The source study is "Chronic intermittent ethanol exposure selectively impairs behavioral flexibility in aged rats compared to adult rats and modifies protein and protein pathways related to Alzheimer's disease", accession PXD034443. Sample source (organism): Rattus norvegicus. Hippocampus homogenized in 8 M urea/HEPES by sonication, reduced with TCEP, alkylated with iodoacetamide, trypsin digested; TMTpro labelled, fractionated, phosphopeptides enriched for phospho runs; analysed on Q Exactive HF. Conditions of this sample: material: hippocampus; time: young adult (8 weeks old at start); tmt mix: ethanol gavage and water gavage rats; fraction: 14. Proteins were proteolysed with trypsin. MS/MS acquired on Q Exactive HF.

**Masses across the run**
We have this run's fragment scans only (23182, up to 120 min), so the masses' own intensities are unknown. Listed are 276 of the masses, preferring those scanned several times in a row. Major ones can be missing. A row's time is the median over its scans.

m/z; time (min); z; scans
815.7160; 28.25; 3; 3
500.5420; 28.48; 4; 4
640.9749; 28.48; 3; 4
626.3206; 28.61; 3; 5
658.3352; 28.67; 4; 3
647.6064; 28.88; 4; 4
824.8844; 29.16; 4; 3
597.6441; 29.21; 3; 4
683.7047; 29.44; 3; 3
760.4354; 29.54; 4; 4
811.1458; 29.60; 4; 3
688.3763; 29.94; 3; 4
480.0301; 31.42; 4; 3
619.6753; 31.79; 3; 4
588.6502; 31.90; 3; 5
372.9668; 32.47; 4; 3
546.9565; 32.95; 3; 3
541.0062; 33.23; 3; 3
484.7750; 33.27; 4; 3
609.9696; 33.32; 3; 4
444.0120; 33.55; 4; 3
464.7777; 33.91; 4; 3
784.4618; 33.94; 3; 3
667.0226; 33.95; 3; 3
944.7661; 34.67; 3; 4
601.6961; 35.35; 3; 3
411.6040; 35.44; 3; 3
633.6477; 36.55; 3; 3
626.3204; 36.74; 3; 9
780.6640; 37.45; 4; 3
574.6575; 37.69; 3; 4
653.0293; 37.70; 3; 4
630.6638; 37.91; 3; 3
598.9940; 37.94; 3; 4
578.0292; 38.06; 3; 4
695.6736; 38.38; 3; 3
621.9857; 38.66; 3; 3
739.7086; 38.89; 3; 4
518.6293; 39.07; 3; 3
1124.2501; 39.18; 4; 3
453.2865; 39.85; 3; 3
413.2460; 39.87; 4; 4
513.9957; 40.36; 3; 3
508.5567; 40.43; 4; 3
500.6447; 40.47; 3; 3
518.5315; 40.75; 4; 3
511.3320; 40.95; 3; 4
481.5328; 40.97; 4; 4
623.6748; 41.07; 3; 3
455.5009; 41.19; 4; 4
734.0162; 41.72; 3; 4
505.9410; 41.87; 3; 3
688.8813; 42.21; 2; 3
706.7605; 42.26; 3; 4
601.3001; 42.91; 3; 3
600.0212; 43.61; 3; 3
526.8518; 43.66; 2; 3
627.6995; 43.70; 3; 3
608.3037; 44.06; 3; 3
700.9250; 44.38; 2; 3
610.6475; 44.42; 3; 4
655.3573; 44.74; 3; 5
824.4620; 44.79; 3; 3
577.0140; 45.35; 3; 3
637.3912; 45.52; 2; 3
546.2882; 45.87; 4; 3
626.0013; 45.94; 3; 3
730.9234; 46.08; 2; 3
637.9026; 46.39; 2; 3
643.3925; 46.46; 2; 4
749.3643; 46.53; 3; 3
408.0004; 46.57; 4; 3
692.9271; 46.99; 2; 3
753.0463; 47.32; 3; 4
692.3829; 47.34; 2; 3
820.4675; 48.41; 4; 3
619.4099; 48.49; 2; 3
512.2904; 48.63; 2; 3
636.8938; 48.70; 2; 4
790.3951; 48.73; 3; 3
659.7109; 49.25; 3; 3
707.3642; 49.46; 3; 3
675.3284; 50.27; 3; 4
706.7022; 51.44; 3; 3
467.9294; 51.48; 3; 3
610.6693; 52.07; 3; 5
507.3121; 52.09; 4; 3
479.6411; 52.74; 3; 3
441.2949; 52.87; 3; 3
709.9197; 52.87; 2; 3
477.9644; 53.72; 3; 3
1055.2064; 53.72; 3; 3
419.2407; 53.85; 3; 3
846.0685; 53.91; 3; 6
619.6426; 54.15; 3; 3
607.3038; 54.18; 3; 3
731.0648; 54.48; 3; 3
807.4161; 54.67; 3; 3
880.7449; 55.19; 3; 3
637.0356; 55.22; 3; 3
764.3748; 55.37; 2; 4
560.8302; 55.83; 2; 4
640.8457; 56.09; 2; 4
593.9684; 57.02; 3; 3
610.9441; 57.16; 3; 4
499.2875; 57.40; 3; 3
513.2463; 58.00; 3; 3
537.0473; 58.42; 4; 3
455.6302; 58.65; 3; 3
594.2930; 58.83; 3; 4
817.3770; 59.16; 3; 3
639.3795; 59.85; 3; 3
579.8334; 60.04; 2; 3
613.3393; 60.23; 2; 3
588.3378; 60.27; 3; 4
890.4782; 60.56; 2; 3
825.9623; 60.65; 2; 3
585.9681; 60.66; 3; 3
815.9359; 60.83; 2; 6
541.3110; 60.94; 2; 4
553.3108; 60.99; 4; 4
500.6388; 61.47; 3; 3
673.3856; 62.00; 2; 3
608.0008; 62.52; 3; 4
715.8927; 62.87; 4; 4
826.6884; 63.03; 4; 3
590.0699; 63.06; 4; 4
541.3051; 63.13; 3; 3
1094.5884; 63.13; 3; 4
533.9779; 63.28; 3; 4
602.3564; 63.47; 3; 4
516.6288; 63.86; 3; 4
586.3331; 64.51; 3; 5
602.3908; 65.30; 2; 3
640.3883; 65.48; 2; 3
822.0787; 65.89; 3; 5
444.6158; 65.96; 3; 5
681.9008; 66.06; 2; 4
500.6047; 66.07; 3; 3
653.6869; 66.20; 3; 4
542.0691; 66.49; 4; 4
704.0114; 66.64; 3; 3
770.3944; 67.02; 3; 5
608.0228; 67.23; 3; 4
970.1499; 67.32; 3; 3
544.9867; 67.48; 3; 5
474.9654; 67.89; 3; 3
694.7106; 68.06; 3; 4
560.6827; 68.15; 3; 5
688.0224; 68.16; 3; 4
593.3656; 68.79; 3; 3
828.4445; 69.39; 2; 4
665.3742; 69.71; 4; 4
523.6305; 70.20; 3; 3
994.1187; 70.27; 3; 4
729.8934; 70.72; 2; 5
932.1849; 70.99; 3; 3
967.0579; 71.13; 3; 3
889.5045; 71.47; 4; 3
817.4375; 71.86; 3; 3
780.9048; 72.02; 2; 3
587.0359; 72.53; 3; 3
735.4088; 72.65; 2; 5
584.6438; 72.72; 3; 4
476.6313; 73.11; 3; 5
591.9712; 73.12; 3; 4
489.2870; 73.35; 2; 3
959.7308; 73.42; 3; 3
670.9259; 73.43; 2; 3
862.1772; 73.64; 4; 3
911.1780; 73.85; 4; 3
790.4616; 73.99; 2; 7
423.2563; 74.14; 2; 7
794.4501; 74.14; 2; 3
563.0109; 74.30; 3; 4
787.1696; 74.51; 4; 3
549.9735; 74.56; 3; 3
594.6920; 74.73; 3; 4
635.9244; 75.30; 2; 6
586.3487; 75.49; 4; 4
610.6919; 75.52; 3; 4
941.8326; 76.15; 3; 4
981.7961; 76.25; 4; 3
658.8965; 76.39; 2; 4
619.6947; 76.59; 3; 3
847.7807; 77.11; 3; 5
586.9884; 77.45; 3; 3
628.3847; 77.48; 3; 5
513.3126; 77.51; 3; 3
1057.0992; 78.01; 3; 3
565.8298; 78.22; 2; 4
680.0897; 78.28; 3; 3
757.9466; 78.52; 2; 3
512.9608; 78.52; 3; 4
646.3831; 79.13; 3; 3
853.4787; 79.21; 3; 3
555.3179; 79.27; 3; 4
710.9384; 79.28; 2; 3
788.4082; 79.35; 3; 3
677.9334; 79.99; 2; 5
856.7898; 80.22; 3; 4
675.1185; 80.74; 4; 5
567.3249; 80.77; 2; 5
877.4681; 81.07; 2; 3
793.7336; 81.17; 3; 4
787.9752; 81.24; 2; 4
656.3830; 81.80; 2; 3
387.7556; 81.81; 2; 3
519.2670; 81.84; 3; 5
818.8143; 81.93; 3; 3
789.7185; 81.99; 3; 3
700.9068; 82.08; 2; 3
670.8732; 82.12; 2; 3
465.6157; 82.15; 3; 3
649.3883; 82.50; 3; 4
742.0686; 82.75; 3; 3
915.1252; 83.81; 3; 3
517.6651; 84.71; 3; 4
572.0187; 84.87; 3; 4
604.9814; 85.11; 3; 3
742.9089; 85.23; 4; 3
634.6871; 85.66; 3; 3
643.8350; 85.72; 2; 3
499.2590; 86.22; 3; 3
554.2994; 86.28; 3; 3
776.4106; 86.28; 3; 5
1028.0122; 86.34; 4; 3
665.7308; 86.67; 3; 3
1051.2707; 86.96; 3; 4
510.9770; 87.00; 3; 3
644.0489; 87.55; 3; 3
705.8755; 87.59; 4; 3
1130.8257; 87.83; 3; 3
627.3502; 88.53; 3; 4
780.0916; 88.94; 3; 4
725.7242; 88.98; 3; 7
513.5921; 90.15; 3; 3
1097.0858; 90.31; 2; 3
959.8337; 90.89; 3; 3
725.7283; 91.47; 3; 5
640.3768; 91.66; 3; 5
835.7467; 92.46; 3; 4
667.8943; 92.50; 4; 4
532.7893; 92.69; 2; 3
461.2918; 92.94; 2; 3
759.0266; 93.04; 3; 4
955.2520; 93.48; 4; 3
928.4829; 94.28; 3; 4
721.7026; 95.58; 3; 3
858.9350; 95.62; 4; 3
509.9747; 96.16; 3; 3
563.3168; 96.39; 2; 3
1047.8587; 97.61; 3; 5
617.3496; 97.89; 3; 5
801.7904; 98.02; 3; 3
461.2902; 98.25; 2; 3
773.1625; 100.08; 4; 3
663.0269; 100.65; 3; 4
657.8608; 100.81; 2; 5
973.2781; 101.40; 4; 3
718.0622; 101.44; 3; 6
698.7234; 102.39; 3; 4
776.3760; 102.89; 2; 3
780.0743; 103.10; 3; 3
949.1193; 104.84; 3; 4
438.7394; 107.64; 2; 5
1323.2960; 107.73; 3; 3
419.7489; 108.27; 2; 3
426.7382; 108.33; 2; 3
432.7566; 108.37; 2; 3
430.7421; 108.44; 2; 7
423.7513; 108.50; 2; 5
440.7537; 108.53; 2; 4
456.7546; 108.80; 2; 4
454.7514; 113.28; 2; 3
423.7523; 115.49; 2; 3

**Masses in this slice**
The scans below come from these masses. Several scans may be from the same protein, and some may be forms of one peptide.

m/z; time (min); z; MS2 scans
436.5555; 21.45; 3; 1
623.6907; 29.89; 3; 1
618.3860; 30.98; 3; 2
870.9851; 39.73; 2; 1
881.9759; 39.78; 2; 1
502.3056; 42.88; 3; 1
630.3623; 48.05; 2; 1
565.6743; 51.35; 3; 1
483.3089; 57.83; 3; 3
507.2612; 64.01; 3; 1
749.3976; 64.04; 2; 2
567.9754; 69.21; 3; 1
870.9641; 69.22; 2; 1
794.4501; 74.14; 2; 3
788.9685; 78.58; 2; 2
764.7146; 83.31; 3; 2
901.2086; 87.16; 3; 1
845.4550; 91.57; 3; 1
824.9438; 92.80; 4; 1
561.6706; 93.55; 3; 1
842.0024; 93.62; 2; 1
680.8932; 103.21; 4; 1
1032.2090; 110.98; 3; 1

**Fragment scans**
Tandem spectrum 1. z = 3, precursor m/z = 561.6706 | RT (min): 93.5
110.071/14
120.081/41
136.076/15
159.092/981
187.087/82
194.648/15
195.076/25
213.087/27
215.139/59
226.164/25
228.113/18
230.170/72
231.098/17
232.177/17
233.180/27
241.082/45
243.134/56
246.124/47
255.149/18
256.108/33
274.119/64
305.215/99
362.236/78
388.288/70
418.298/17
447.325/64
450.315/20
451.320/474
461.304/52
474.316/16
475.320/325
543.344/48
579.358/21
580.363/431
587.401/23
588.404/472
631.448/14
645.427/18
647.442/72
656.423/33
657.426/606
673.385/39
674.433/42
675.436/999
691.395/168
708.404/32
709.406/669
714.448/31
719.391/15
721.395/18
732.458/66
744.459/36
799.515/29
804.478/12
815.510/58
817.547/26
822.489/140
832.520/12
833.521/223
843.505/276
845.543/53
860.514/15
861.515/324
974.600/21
Best hit: (+304.21)-GLLSWIEEK(+304.21) - 99%
From: Biliverdin reductase A (Blvra, P46844)
Marked peaks: 675.436 is b4, 159.092 is immonium W, 709.406 is y3, 657.426 is b4-H2O, 451.320 is y1, 588.404 is b3, 580.363 is y2, 475.320 is b2, 861.515 is b5, 843.505 is b5-H2O, 833.521 is a5, 691.395 is y3-H2O, 822.489 is y4, 305.215 is cleaved tag, 362.236 is b1, 647.442 is a4, 274.119 is internal-SW, 447.325 is a2, 215.139 is internal-IE-CO, 243.134 is internal-IE, 246.124 is internal-SW-CO, 256.108 is internal-SW-H2O, 226.164 is y1++, 974.600 is b6, 804.478 is y4-H2O

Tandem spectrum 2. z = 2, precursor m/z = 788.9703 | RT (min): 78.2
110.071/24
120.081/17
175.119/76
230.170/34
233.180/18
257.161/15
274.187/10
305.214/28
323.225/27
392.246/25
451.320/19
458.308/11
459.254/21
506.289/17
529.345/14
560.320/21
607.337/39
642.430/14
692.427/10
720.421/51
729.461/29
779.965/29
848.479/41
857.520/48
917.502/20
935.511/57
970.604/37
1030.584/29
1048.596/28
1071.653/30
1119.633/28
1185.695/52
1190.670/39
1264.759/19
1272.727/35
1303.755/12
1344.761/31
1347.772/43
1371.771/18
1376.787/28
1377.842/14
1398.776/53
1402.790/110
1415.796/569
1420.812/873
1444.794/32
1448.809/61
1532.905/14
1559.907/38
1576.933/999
Best hit: (+304.21)-SNTIQSLAAIVR - 99%
From: Guanine nucleotide-binding protein G(o) subunit alpha (Gnao1, P59215)
Marked peaks: 1576.933 is p, 175.119 is y1, 935.511 is b6, 1185.695 is y11, 720.421 is b4, 857.520 is y8, 848.479 is b5, 607.337 is b3, 1190.670 is b9, 970.604 is y9, 1071.653 is y10, 1030.584 is b7-H2O, 779.965 is p-H2O++, 729.461 is y7, 1119.633 is b8, 1048.596 is b7, 305.214 is cleaved tag, 392.246 is b1, 917.502 is b6-H2O, 506.289 is b2, 257.161 is y2-NH3, 529.345 is y5, 642.430 is y6, 1303.755 is b10, 458.308 is y4, 274.187 is y2, 692.427 is a4

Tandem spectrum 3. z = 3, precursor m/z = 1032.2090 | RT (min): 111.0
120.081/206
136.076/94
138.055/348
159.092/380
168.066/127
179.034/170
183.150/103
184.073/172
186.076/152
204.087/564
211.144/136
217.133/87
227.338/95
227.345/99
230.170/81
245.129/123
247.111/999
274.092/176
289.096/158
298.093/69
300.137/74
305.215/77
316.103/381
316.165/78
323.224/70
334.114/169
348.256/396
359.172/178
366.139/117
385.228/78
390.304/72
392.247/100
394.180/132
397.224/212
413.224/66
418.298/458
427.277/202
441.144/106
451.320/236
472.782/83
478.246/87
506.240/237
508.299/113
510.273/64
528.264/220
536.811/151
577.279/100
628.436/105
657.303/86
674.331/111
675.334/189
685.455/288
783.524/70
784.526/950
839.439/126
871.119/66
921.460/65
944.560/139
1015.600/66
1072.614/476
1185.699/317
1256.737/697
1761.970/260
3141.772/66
Best hit: (+304.21)-LPLGVC(+57.02)AGIAPFNFPAMIPLWMFPM - 99%
From: Methylmalonate-semialdehyde/malonate-semialdehyde dehydrogenase [acylating], mitochondrial (Aldh6a1, Q02253)
Marked peaks: 247.111 is y2, 784.526 is b5, 1256.737 is b10, 1072.614 is b8, 418.298 is b1, 159.092 is immonium W, 1185.699 is b9, 685.455 is b4, 1761.970 is b14, 506.240 is internal-PFNF, 528.264 is internal-PLWM, 397.224 is internal-PLW, 120.081 is immonium F, 675.334 is internal-PLWMF, 359.172 is internal-PFN, 289.096 is internal-C(+57.02)AG, 944.560 is b6, 211.144 is internal-PL, 394.180 is y3, 245.129 is internal-PF, 674.331 is internal-PFNFPA, 628.436 is b3, 183.150 is internal-PL-CO, 217.133 is internal-PF-CO, 316.165 is internal-APF, 305.215 is cleaved tag, 300.137 is internal-PAM, 390.304 is a1, 413.224 is internal-PAMI, 1015.600 is b7, 510.273 is internal-PAMIP

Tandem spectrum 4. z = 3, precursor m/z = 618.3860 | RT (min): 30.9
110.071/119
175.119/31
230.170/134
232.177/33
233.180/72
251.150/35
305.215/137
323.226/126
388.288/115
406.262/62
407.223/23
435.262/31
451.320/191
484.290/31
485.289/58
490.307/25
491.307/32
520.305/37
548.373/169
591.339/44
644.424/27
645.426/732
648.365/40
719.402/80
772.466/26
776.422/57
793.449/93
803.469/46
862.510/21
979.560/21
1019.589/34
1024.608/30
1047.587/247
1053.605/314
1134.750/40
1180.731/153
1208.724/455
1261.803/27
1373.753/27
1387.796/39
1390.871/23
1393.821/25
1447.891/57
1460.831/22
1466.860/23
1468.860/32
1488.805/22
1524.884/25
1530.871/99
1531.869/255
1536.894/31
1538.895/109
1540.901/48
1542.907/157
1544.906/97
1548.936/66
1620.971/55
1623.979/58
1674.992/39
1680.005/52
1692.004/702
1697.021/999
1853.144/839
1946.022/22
Best hit: (+304.21)-TGGAGAGK(+304.21)PPK(+304.21) - 99%
From: Potassium voltage-gated channel subfamily KQT member 2 (Kcnq2, O88943)
Marked peaks: 1853.144 is p, 645.426 is y3, 1208.724 is b8, 451.320 is y1, 548.373 is y2, 1180.731 is a8, 305.215 is cleaved tag, 719.402 is b6, 406.262 is b1, 776.422 is b7, 1447.891 is y10, 591.339 is b4, 648.365 is b5, 1134.750 is y5, 520.305 is b3, 1390.871 is y9

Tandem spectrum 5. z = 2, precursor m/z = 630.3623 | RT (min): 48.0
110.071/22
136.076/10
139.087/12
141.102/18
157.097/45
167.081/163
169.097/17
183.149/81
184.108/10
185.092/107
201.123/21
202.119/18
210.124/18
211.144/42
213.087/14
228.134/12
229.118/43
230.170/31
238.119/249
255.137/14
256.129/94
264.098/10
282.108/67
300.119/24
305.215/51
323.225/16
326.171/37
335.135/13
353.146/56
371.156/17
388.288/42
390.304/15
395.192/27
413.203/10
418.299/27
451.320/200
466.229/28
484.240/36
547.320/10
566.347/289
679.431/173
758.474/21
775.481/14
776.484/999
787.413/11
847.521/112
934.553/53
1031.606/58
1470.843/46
Best hit: IDPSAPLDK(+304.21) - 99%
From: Alcohol dehydrogenase class-3 (Adh5, P12711)
Marked peaks: 776.484 is y4, 566.347 is y2, 238.119 is internal-PSA-H2O, 451.320 is y1, 679.431 is y3, 167.081 is internal-PS-H2O, 847.521 is y5, 185.092 is internal-PS, 256.129 is internal-PSA, 183.149 is internal-PL-CO, 282.108 is internal-DPS-H2O, 1031.606 is y7, 934.553 is y6, 305.215 is cleaved tag, 157.097 is internal-PS-CO, 229.118 is b2, 211.144 is internal-PL, 326.171 is b3, 484.240 is b5, 466.229 is b5-H2O, 395.192 is b4-H2O, 300.119 is internal-DPS, 201.123 is a2, 758.474 is y4-H2O, 141.102 is internal-AP-CO, 169.097 is internal-AP, 371.156 is internal-DPSA, 213.087 is internal-DP, 413.203 is b4

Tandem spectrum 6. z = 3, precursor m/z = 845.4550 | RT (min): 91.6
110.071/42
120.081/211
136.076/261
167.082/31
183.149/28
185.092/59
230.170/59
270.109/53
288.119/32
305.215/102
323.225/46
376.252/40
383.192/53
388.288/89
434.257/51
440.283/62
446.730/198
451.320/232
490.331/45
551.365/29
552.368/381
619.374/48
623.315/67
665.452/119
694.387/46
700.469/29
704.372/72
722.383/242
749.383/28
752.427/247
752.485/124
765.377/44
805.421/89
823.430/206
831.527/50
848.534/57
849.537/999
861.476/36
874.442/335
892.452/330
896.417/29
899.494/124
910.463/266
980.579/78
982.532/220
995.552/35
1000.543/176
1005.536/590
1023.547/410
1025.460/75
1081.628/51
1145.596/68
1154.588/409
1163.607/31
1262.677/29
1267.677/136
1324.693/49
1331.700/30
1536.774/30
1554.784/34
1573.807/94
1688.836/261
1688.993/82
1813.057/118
Best hit: (+304.21)-AC(+57.02)SVTSLMLGETMPSITK(+304.21) - 99%
From: Methylmalonate-semialdehyde/malonate-semialdehyde dehydrogenase [acylating], mitochondrial (Aldh6a1, Q02253)
Marked peaks: 849.537 is y5, 1005.536 is b7-H2O, 1023.547 is b7, 1154.588 is b8, 552.368 is y2, 892.452 is b6-H2O, 910.463 is b6, 722.383 is b4, 451.320 is y1, 823.430 is b5, 1267.677 is b9, 752.485 is y4, 665.452 is y3, 305.215 is cleaved tag, 805.421 is b5-H2O, 980.579 is y6, 704.372 is b4-H2O, 623.315 is b3, 185.092 is internal-PS, 270.109 is internal-GET-H2O, 1081.628 is y7, 831.527 is y5-H2O, 1324.693 is b10, 694.387 is a4, 376.252 is b1, 995.552 is a7, 1554.784 is b12, 288.119 is internal-GET, 167.082 is internal-PS-H2O, 1536.774 is b12-H2O

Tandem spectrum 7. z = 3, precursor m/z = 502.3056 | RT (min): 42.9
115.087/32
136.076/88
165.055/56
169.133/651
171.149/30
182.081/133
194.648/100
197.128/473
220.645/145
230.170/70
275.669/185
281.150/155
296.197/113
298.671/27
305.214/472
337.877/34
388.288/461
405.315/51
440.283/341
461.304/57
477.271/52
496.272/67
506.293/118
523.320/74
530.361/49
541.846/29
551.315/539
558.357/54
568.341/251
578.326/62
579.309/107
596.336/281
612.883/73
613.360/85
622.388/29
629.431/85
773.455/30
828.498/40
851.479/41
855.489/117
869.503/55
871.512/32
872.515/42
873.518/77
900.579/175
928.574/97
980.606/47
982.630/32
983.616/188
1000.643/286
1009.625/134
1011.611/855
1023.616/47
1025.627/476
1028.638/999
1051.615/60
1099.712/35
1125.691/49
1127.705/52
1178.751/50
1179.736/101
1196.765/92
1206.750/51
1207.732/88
Best hit: (+304.21)-QYK(+304.21)PVVY - 98%
From: Guanine nucleotide-binding protein G(o) subunit alpha (Gnao1, P59215)
Marked peaks: 1028.638 is b3, 1011.611 is b3-NH3, 305.214 is cleaved tag, 1000.643 is a3, 596.336 is b2, 568.341 is a2, 281.150 is y2, 182.081 is y1, 296.197 is internal-PVV, 579.309 is b2-NH3, 136.076 is immonium Y, 1207.732 is b5-NH3, 629.431 is internal-K(+304.21)PV, 612.883 is b5++, 578.326 is b2-H2O, 477.271 is y4, 1206.750 is b5-H2O, 1125.691 is b4

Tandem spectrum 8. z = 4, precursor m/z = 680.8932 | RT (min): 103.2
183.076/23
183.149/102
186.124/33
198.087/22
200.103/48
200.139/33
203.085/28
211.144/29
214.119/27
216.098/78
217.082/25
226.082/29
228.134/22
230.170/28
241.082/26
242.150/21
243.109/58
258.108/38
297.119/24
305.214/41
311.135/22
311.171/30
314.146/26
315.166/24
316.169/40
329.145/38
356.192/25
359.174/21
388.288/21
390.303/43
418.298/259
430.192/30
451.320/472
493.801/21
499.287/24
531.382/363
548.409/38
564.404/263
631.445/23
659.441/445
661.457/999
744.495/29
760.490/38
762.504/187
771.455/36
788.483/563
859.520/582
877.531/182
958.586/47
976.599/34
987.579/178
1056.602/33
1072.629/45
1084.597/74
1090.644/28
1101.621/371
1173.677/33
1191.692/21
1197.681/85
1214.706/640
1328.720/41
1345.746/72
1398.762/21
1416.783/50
Best hit: (+304.21)-ILQEAQNLMALTNVDTPLK(+304.21) - 99%
From: Cell division cycle 5-like protein (Cdc5l, O08837)
Marked peaks: 661.457 is y3, 1214.706 is b8, 859.520 is b5, 788.483 is b4, 451.320 is y1, 659.441 is b3, 1101.621 is b7, 531.382 is b2, 564.404 is y2, 418.298 is b1, 762.504 is y4, 877.531 is y5, 987.579 is b6, 183.149 is internal-PL-CO, 1197.681 is b8-NH3, 216.098 is internal-TN, 1084.597 is b7-NH3, 1345.746 is b9, 243.109 is internal-QN, 1416.783 is b10, 200.103 is internal-AQ, 958.586 is y6-H2O, 1072.629 is y7-H2O, 390.303 is a1, 305.214 is cleaved tag, 1328.720 is b9-NH3, 316.169 is internal-LMA, 760.490 is a4, 258.108 is internal-QE, 329.145 is internal-QEA, 771.455 is b4-NH3, 976.599 is y6, 200.139 is internal-NL-CO, 1173.677 is y8-H2O, 186.124 is internal-NV-CO, 430.192 is internal-TNVD, 744.495 is y4-H2O, 211.144 is internal-PL, 203.085 is internal-MA, 1090.644 is y7, 214.119 is internal-NV, 314.146 is internal-AQN, 217.082 is internal-DT, 356.192 is internal-QNL, 315.166 is internal-TNV, 631.445 is a3, 228.134 is internal-NL, 198.087 is internal-TN-H2O, 311.135 is internal-QEA-H2O, 1398.762 is b10-H2O, 242.150 is internal-LQ, 359.174 is internal-NLM, 1191.692 is y8

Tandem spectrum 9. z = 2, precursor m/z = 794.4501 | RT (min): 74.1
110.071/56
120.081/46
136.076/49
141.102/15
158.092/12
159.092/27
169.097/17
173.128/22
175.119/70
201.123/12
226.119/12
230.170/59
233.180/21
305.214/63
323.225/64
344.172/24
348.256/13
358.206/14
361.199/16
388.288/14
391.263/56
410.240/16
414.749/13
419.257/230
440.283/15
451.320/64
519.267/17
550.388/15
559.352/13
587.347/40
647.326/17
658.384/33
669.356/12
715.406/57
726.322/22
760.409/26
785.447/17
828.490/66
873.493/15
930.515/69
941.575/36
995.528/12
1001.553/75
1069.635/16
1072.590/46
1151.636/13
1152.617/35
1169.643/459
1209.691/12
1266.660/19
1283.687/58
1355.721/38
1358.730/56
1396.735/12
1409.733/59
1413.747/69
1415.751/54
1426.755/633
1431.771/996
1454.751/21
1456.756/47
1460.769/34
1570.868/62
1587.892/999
Best hit: (+304.21)-NPAAGLIQSAWR - 99%
From: Potassium voltage-gated channel subfamily KQT member 2 (Kcnq2, O88943)
Marked peaks: 1587.892 is p, 1169.643 is y11, 419.257 is b1, 1001.553 is y9, 175.119 is y1, 930.515 is y8, 828.490 is b6, 305.214 is cleaved tag, 715.406 is b5, 391.263 is a1, 1072.590 is y10, 587.347 is b3, 941.575 is b7, 1152.617 is y11-NH3, 658.384 is b4, 159.092 is immonium W, 760.409 is y6, 344.172 is y2-NH3, 647.326 is y5, 519.267 is y4, 785.447 is p-H2O++, 1069.635 is b8, 410.240 is internal-PAAGL, 361.199 is y2, 873.493 is y7, 559.352 is a3, 1151.636 is y11-H2O, 158.092 is y1-NH3, 1209.691 is b10-H2O

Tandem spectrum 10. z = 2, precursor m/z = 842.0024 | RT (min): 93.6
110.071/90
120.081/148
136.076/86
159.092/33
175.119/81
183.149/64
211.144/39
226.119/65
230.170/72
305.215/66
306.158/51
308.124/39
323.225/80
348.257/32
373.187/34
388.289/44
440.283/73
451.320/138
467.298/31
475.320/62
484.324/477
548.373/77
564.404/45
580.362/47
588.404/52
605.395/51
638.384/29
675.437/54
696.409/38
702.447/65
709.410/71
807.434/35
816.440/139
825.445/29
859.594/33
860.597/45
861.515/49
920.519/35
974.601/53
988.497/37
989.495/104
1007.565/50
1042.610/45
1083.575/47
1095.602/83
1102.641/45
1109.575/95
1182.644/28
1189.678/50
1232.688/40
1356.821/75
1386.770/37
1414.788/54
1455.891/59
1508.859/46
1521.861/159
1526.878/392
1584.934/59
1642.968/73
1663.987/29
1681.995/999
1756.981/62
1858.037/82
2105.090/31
Same neutral mass as scan 1, at another charge and at about the same time. The peaks in common include scan 1's b2, b3, b4, b5, b6, y1, y2 and y3.
Best hit: (+304.21)-GLLSWIEEK(+304.21) - 90%
From: Biliverdin reductase A (Blvra, P46844)
Marked peaks: 451.320 is y1, 1095.602 is y6, 709.410 is y3, 305.215 is cleaved tag, 475.320 is b2, 675.437 is b4, 974.601 is b6, 588.404 is b3, 861.515 is b5, 580.362 is y2, 1232.688 is b8, 159.092 is immonium W

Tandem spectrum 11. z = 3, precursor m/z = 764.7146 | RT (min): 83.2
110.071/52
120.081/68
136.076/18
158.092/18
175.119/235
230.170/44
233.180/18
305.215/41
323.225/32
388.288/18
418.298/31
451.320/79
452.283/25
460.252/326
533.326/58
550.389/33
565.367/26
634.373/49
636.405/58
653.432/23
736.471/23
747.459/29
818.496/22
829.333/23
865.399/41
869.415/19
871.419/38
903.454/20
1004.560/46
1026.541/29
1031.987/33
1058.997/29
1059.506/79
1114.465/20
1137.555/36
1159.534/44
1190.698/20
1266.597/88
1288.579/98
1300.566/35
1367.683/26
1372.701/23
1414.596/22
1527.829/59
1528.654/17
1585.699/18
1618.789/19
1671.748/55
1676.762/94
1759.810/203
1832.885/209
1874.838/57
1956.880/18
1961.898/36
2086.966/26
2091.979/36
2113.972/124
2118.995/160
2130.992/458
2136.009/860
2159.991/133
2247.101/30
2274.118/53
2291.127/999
Best hit: (+304.21)-IDTIAADESFTQVDIGDR plus a sodium ion in place of a proton (+21.982 Da), site not determined - 90%
From: receptor protein-tyrosine kinase (Epha4, D3ZZK3)
Marked peaks: 460.252 is y4, 175.119 is y1, 1832.885 is b14, 1759.810 is y16, 1288.579 is y11, 120.081 is immonium F, 533.326 is b2, 1874.838 is y17, 634.373 is b3, 1004.560 is b7, 305.215 is cleaved tag, 1137.555 is y10, 418.298 is b1, 747.459 is b4, 818.496 is b5, 903.454 is y8, 1618.789 is b12, 158.092 is y1-NH3, 1528.654 is y14-NH3

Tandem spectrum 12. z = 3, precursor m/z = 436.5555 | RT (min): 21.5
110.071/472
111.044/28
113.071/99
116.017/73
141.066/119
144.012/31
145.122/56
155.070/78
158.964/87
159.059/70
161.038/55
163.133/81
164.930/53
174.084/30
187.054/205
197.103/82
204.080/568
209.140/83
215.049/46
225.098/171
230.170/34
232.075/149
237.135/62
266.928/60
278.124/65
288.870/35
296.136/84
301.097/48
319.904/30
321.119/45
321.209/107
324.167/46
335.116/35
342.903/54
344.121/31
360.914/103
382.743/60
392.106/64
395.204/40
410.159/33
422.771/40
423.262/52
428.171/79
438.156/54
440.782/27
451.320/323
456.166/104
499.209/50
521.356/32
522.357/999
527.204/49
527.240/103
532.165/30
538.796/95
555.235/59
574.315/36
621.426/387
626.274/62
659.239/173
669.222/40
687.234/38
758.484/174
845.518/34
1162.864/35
Best hit: C(+57.02)AC(+57.02)ASHVAK(+304.21) - 99%
From: Drebrin (Dbn1, Q07266)
Marked peaks: 522.357 is y2, 204.080 is a2, 110.071 is immonium H, 621.426 is y3, 451.320 is y1, 758.484 is y4, 659.239 is a6, 225.098 is internal-SH, 232.075 is b2, 456.166 is internal-C(+57.02)ASH, 538.796 is y7++, 296.136 is internal-ASH, 209.140 is internal-HV-CO, 197.103 is internal-SH-CO, 278.124 is internal-ASH-H2O, 392.106 is b3, 237.135 is internal-HV, 423.262 is y5++, 324.167 is internal-SHV, 395.204 is internal-ASHV, 669.222 is b6-H2O, 687.234 is b6, 574.315 is y8++, 335.116 is b6-H2O++, 845.518 is y5, 344.121 is b6++, 532.165 is b5-H2O

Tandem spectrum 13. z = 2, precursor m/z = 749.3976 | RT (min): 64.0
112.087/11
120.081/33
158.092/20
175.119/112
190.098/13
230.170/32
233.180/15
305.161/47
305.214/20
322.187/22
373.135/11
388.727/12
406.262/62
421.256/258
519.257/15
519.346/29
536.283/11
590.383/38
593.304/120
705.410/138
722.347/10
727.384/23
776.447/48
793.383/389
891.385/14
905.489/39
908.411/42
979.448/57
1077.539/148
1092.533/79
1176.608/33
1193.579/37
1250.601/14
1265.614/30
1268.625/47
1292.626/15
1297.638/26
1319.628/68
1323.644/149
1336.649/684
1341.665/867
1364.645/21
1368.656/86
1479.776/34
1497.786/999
Best hit: (+304.21)-TLADAEGDVFR - 99%
From: Methylmalonate-semialdehyde/malonate-semialdehyde dehydrogenase [acylating], mitochondrial (Aldh6a1, Q02253)
Marked peaks: 1497.786 is p, 793.383 is y7, 421.256 is y3, 1077.539 is b8, 705.410 is b4, 593.304 is y5, 175.119 is y1, 1092.533 is y10, 406.262 is b1, 979.448 is y9, 776.447 is b5, 305.161 is y2-NH3, 908.411 is y8, 905.489 is b6, 590.383 is b3, 120.081 is immonium F, 1176.608 is b9, 519.346 is b2, 322.187 is y2, 305.214 is cleaved tag, 158.092 is y1-NH3, 519.257 is y4-NH3, 891.385 is y8-NH3, 373.135 is internal-DAEG, 112.087 is immonium R-NH3, 536.283 is y4, 722.347 is y6

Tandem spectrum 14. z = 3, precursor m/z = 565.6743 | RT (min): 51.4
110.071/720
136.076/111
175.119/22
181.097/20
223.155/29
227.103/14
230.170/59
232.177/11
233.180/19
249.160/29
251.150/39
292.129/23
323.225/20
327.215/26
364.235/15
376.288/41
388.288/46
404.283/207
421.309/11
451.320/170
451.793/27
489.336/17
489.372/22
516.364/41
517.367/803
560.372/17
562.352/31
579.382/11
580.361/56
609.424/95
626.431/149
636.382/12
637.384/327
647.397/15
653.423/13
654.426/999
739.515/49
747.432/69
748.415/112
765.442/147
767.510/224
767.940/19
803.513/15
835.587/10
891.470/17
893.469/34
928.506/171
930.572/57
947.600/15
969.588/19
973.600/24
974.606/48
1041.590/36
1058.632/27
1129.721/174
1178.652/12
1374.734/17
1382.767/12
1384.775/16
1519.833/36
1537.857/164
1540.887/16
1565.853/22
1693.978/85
Best hit: (+304.21)-VLHLYQGEK(+304.21) - 99%
From: Constitutive coactivator of peroxisome proliferator-activated receptor gamma (Fam120b, A0A0G2K8J8)
Marked peaks: 654.426 is b3, 517.367 is b2, 110.071 is immonium H, 637.384 is y3, 767.510 is b4, 404.283 is b1, 928.506 is y5, 451.320 is y1, 626.431 is a3, 765.442 is y4, 748.415 is y4-NH3, 136.076 is immonium Y, 747.432 is y4-H2O, 930.572 is b5, 580.361 is y2, 739.515 is a4, 376.288 is a1, 251.150 is internal-LH, 1041.590 is y6, 562.352 is y2-H2O, 223.155 is internal-LH-CO, 1058.632 is b6, 292.129 is internal-YQ, 489.372 is a2, 364.235 is internal-LHL, 1178.652 is y7

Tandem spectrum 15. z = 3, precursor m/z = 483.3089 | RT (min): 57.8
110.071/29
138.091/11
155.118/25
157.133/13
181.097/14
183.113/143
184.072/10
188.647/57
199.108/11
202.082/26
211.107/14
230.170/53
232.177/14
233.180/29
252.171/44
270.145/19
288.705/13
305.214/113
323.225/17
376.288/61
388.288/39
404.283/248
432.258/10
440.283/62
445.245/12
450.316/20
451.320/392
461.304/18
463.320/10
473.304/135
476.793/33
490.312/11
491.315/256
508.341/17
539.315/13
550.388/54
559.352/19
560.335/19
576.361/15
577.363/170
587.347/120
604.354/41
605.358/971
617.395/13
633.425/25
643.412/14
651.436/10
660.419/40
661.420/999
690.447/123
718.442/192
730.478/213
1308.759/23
Best hit: (+304.21)-VSNLPT(-18.01)VK(+304.21) - 75%
From: Glutathione S-transferase alpha-3 (Gsta3, P04904) (or a close relative), if the peptide is right
Marked peaks: 605.358 is b3, 451.320 is y1, 491.315 is b2, 404.283 is b1, 730.478 is y4, 718.442 is b4, 577.363 is a3, 183.113 is internal-T(-18.01)V, 473.304 is b2-H2O, 690.447 is a4, 587.347 is b3-H2O, 305.214 is cleaved tag, 376.288 is a1, 550.388 is y2, 202.082 is internal-SN, 633.425 is y3, 155.118 is internal-T(-18.01)V-CO, 181.097 is internal-PT(-18.01), 184.072 is internal-SN-H2O, 463.320 is a2

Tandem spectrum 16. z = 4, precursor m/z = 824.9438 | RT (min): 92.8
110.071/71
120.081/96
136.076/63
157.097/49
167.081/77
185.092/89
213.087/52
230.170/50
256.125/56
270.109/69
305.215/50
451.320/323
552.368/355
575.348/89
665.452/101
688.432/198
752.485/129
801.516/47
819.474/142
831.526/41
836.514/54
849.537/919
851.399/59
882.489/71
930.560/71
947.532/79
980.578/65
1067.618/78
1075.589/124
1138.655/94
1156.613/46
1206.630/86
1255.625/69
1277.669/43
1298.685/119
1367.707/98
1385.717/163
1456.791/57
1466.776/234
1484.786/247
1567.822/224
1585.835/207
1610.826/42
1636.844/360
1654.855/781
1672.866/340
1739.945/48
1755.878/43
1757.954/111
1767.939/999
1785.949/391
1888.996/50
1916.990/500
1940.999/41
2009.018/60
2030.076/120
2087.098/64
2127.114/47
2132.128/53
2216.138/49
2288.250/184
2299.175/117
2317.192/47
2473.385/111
Compared with scan 6, the neutral mass is about 762.40 Da heavier. The peaks in common include scan 6's y1, y2, y3, y4, y5 and y6. Moved by the same mass: that scan's b1 to 1138.655 (b8 here), b3 to 1385.717 (b10 here), b4 to 1484.786 (b11 here), b5 to 1585.835 (b12 here), b6 to 1672.866 (b13 here).
Best hit: (+304.21)-GLQVVEHAC(+57.02)SVTSLMLGETMPSITK(+304.21) - 99%
From: Methylmalonate-semialdehyde/malonate-semialdehyde dehydrogenase [acylating], mitochondrial (Aldh6a1, Q02253)
Marked peaks: 1767.939 is b14-H2O, 849.537 is y5, 1654.855 is b13-H2O, 1916.990 is b15, 1785.949 is b14, 552.368 is y2, 1672.866 is b13, 451.320 is y1, 1484.786 is b11, 1466.776 is b11-H2O, 1567.822 is b12-H2O, 1585.835 is b12, 1385.717 is b10, 752.485 is y4, 2030.076 is b16, 1298.685 is b9, 2299.175 is b19-H2O, 1757.954 is a14, 665.452 is y3, 1367.707 is b10-H2O, 1138.655 is b8, 185.092 is internal-PS, 1067.618 is b7, 167.081 is internal-PS-H2O, 930.560 is b6, 110.071 is immonium H, 980.578 is y6, 2087.098 is b17, 1456.791 is a11, 305.215 is cleaved tag, 1888.996 is a15, 2216.138 is b18, 157.097 is internal-PS-CO, 801.516 is b5, 2317.192 is b19, 831.526 is y5-H2O

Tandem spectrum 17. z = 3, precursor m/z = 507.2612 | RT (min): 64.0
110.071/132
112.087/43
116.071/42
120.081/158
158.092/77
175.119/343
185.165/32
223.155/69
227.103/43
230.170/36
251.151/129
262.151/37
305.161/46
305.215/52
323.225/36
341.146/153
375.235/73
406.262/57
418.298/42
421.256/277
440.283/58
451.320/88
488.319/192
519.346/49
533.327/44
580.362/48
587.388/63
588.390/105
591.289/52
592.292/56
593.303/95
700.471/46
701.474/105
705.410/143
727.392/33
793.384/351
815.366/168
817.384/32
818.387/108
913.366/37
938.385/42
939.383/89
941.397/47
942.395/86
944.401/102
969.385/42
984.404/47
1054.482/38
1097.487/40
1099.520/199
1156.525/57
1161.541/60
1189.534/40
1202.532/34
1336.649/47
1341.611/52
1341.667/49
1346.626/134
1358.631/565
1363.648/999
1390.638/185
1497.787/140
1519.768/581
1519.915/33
Compared with scan 13, the neutral mass is about 21.98 Da heavier. The peaks in common include that scan's b1, b2, y1, y3, y5 and y7. Moved by the same mass: scan 13's b4 to 727.392, b8 to 1099.520.
Best hit: (+304.21)-TLADAEGDVFR + a sodium ion in place of a proton (+21.982 Da) (site open) - 90%
From: Methylmalonate-semialdehyde/malonate-semialdehyde dehydrogenase [acylating], mitochondrial (Aldh6a1, Q02253)
Marked peaks: 1519.768 is p, 793.384 is y7, 175.119 is y1, 421.256 is y3, 1099.520 is b8, 120.081 is immonium F, 593.303 is y5, 158.092 is y1-NH3, 406.262 is b1, 305.215 is cleaved tag, 519.346 is b2, 984.404 is y9-NH3, 305.161 is y2-NH3, 112.087 is immonium R-NH3, 1097.487 is y10-NH3, 913.366 is y8-NH3, 727.392 is b4

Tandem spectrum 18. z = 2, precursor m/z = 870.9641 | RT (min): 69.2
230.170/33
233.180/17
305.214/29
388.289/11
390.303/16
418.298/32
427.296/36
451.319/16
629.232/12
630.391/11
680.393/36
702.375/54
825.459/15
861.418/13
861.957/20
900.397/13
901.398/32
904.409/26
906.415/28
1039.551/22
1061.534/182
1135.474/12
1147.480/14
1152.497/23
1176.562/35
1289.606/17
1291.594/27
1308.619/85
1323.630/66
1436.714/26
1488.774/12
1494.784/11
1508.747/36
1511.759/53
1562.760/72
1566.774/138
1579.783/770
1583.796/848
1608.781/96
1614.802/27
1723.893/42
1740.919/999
Best hit: (+304.21)-LFDSIC(+57.02)NNK(+304.21) with a sodium ion in place of a proton (+21.982 Da); the site is not settled - 40%
From: Guanine nucleotide-binding protein G(o) subunit alpha (Gnao1, P59215) (or a close relative), if the peptide is right
Marked peaks: 1740.919 is p, 1323.630 is y8, 702.375 is b3, 1176.562 is b7, 418.298 is b1, 305.214 is cleaved tag, 1039.551 is y6, 861.957 is p-H2O++, 390.303 is a1, 451.319 is y1

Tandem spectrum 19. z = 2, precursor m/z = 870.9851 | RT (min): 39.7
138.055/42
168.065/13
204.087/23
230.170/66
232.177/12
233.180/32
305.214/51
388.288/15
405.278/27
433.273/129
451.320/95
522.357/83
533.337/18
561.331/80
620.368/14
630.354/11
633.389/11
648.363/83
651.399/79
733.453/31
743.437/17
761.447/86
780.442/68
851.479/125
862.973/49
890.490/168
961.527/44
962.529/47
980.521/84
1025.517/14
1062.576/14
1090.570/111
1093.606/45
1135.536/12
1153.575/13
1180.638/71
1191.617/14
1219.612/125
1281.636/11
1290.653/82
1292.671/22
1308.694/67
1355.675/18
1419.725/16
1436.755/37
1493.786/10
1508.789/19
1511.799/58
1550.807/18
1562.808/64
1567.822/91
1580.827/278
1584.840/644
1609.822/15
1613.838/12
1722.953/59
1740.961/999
Best hit: (+304.21)-QQSLEAEEAK(+304.21) - 99%
From: Drebrin (Dbn1, Q07266)
Marked peaks: 1740.961 is p, 890.490 is b5, 433.273 is b1, 851.479 is y5, 1219.612 is b8, 1090.570 is b7, 451.320 is y1, 761.447 is b4, 980.521 is y6, 648.363 is b3, 522.357 is y2, 1290.653 is b9, 561.331 is b2, 651.399 is y3, 1180.638 is y8, 780.442 is y4, 1308.694 is y9, 305.214 is cleaved tag, 962.529 is b6 isotope, 1093.606 is y7, 961.527 is b6, 733.453 is a4, 405.278 is a1, 533.337 is a2, 743.437 is b4-H2O, 620.368 is a3, 1191.617 is a8, 1062.576 is a7, 630.354 is b3-H2O, 633.389 is y3-H2O

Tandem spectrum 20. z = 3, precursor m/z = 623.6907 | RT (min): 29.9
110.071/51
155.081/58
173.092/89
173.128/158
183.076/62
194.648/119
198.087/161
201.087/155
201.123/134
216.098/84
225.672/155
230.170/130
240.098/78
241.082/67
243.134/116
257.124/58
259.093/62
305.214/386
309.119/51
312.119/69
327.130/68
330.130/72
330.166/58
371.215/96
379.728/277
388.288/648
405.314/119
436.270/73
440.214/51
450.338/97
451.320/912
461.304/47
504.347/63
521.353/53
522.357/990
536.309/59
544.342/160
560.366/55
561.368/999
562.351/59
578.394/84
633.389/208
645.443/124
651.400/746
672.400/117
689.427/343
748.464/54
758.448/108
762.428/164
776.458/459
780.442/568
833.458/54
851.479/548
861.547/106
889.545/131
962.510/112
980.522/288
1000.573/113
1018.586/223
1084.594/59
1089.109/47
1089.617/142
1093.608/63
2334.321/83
Relative to scan 19, the neutral mass is about 128.09 Da heavier. Recurring here: scan 19's y1, y2, y3, y4, y5, y6 and y7. Moved by the same mass: that scan's b1 to 561.368 (b2 here), b2 to 689.427 (b3 here), b3 to 776.458 (b4 here), b4 to 889.545 (b5 here), b5 to 1018.586 (b6 here).
Best hit: K(+304.21)QQSLEAEEAK(+304.21) - 85%; (+304.21)-KQQSLEAEEAK(+304.21) - 10%
The site of the modification is ambiguous.
From: Drebrin (Dbn1, Q07266)
Marked peaks under the best match: 561.368 is b2, 522.357 is y2, 451.320 is y1, 651.400 is y3, 780.442 is y4, 851.479 is y5, 776.458 is b4, 305.214 is cleaved tag, 689.427 is b3, 980.522 is y6, 379.728 is b4-H2O++, 1018.586 is b6, 633.389 is y3-H2O, 762.428 is y4-H2O, 198.087 is internal-QS-H2O, 544.342 is b2-NH3, 173.128 is internal-SL-CO, 201.087 is internal-EA, 1089.617 is b7, 201.123 is internal-SL, 889.545 is b5, 405.314 is a1, 672.400 is b3-NH3, 243.134 is internal-LE, 1000.573 is b6-H2O, 962.510 is y6-H2O, 758.448 is b4-H2O, 861.547 is a5, 173.092 is internal-EA-CO, 216.098 is internal-QS, 436.270 is b5-H2O++, 330.130 is internal-EAE, 312.119 is internal-EAE-H2O, 241.082 is internal-EE-H2O, 504.347 is y2-H2O, 1093.608 is y7, 259.093 is internal-EE, 183.076 is internal-EA-H2O, 536.309 is b7-H2O++, 330.166 is internal-SLE, 257.124 is internal-QQ, 748.464 is a4

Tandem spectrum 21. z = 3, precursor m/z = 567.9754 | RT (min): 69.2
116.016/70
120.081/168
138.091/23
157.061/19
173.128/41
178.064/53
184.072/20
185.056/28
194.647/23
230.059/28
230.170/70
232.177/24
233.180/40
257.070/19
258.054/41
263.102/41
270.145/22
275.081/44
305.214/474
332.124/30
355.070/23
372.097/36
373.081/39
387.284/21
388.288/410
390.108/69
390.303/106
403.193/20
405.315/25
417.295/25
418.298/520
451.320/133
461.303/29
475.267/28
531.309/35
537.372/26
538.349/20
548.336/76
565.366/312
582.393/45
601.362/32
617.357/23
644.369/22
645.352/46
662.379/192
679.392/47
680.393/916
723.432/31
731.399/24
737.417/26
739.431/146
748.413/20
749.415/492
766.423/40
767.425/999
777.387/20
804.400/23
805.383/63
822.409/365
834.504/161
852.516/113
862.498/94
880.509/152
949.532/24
Best hit: (+304.21)-LFDSIC(+57.02)NN(-17.03)K(+304.21) - 75%
From: Guanine nucleotide-binding protein G(o) subunit alpha (Gnao1, P59215) (or a close relative), if the peptide is right
Marked peaks: 767.425 is b4, 680.393 is b3, 418.298 is b1, 749.415 is b4-H2O, 305.214 is cleaved tag, 822.409 is y4, 565.366 is b2, 662.379 is y3, 120.081 is immonium F, 880.509 is b5, 739.431 is a4, 451.320 is y1, 852.516 is a5, 390.303 is a1, 862.498 is b5-H2O, 548.336 is y2, 805.383 is y4-NH3, 645.352 is y3-NH3, 275.081 is internal-C(+57.02)N, 263.102 is internal-FD, 372.097 is internal-C(+57.02)NN(-17.03), 531.309 is y2-NH3, 537.372 is a2, 804.400 is y4-H2O, 644.369 is y3-H2O, 403.193 is y4-NH3++

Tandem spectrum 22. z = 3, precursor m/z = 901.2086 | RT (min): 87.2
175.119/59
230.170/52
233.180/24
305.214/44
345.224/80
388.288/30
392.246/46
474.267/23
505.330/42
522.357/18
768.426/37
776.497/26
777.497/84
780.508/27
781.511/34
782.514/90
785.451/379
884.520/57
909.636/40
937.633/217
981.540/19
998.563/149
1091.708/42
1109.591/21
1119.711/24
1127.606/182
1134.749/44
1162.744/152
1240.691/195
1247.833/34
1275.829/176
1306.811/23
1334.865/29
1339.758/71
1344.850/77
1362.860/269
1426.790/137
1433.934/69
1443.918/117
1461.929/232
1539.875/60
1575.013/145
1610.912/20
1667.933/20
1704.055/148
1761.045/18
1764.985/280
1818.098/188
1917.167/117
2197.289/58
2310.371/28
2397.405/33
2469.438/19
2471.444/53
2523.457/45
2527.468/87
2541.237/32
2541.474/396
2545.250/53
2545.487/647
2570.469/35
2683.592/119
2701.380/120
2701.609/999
Best hit: (+304.21)-SLK(+304.21)PGALSVIENVPTIEGLR - 99%
From: STAM-binding protein (Stambp, Q8R424)
Marked peaks: 2701.609 is p, 785.451 is y7, 1764.985 is y17, 1362.860 is b8, 1461.929 is b9, 937.633 is b3, 1240.691 is y11, 1818.098 is b12, 1127.606 is y10, 1275.829 is b7, 1162.744 is b6, 998.563 is y9, 1704.055 is b11, 1575.013 is b10, 1426.790 is y13, 1443.918 is b9-H2O, 1917.167 is b13, 345.224 is y3, 1344.850 is b8-H2O, 1339.758 is y12, 1433.934 is a9, 1539.875 is y14, 175.119 is y1, 2197.289 is y18, 884.520 is y8, 392.246 is b1, 305.214 is cleaved tag, 1134.749 is a6, 1091.708 is b5, 505.330 is b2, 909.636 is a3, 768.426 is y7-NH3, 1247.833 is a7, 2397.405 is b18-NH3, 1334.865 is a8, 2310.371 is y19, 474.267 is y4, 1109.591 is y10-H2O, 1667.933 is y16, 1610.912 is y15, 981.540 is y9-NH3

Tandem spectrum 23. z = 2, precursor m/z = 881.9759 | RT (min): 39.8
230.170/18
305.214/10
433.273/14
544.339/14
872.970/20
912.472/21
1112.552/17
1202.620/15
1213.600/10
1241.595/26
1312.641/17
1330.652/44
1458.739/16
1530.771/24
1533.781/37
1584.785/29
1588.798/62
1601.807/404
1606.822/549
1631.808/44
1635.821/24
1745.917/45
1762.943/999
Best hit: (+304.21)-QQSLEAEEAK(+304.21) plus a sodium ion in place of a proton (+21.982 Da), site not determined - 40%
From: Drebrin (Dbn1, Q07266), if the peptide is right
Marked peaks: 1762.943 is p, 1241.595 is b8, 912.472 is b5, 872.970 is p-H2O++, 1112.552 is b7, 1312.641 is b9, 1202.620 is y8, 433.273 is b1, 305.214 is cleaved tag, 1213.600 is a8

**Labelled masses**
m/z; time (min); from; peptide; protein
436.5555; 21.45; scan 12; C(+57.02)AC(+57.02)ASHVAK(+304.21); Dbn1
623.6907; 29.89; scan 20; K(+304.21)QQSLEAEEAK(+304.21) (site uncertain); Dbn1
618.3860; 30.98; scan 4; (+304.21)-TGGAGAGK(+304.21)PPK(+304.21); Kcnq2
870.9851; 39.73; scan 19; (+304.21)-QQSLEAEEAK(+304.21); Dbn1
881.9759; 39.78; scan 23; (+304.21)-QQSLEAEEAK(+304.21), carrying a sodium ion in place of a proton (+21.982 Da) at an undetermined site (only a guess); Dbn1, if the peptide is right
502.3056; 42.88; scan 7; (+304.21)-QYK(+304.21)PVVY; Gnao1
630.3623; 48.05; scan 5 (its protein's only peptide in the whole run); IDPSAPLDK(+304.21); Adh5 (rests on one peptide)
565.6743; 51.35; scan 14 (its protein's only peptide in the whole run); (+304.21)-VLHLYQGEK(+304.21); Fam120b (rests on one peptide)
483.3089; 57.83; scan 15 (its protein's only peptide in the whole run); (+304.21)-VSNLPT(-18.01)VK(+304.21) (uncertain); Gsta3 (or a close relative), if the peptide is right (rests on one peptide)
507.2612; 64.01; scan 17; (+304.21)-TLADAEGDVFR with a sodium ion in place of a proton (+21.982 Da) (unlocalised); Aldh6a1
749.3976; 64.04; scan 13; (+304.21)-TLADAEGDVFR; Aldh6a1
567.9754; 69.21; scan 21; (+304.21)-LFDSIC(+57.02)NN(-17.03)K(+304.21) (uncertain); Gnao1 (or a close relative), if the peptide is right
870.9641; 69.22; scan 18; (+304.21)-LFDSIC(+57.02)NNK(+304.21), carrying a sodium ion in place of a proton (+21.982 Da) at an undetermined site (only a guess); Gnao1 (or a close relative), if the peptide is right
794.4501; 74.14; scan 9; (+304.21)-NPAAGLIQSAWR; Kcnq2
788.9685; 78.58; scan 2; (+304.21)-SNTIQSLAAIVR; Gnao1
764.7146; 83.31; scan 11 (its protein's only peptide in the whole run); (+304.21)-IDTIAADESFTQVDIGDR with a sodium ion in place of a proton (+21.982 Da) (unlocalised); Epha4 (rests on one peptide)
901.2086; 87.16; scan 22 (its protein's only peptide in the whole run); (+304.21)-SLK(+304.21)PGALSVIENVPTIEGLR; Stambp (rests on one peptide)
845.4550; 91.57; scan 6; (+304.21)-AC(+57.02)SVTSLMLGETMPSITK(+304.21); Aldh6a1
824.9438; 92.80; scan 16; (+304.21)-GLQVVEHAC(+57.02)SVTSLMLGETMPSITK(+304.21); Aldh6a1
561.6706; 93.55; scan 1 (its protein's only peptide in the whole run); (+304.21)-GLLSWIEEK(+304.21); Blvra (rests on one peptide)
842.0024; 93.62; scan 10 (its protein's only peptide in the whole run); (+304.21)-GLLSWIEEK(+304.21); Blvra (rests on one peptide)
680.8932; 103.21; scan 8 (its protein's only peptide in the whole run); (+304.21)-ILQEAQNLMALTNVDTPLK(+304.21); Cdc5l (rests on one peptide)
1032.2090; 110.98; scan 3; (+304.21)-LPLGVC(+57.02)AGIAPFNFPAMIPLWMFPM; Aldh6a1

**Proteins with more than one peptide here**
- Scans 2 and 7: 2 peptides of Guanine nucleotide-binding protein G(o) subunit alpha (Gnao1, P59215). These scans cover residues 68-86 of its 354 residues. Scans 18 and 21 may belong here too.
- Scans 3, 6, 13, 16 and 17: 4 peptides of Methylmalonate-semialdehyde/malonate-semialdehyde dehydrogenase [acylating], mitochondrial (Aldh6a1, Q02253). These scans cover residues 130-165 and 174-198 of its 535 residues.
- Scans 4 and 9: 2 peptides of Potassium voltage-gated channel subfamily KQT member 2 (Kcnq2, O88943). These scans cover residues 59-69 and 334-345 of its 852 residues.
- Scans 12, 19 and 20: 3 peptides of Drebrin (Dbn1, Q07266). These scans cover residues 96-104 and 238-248 of its 707 residues. Scan 23 may belong here too.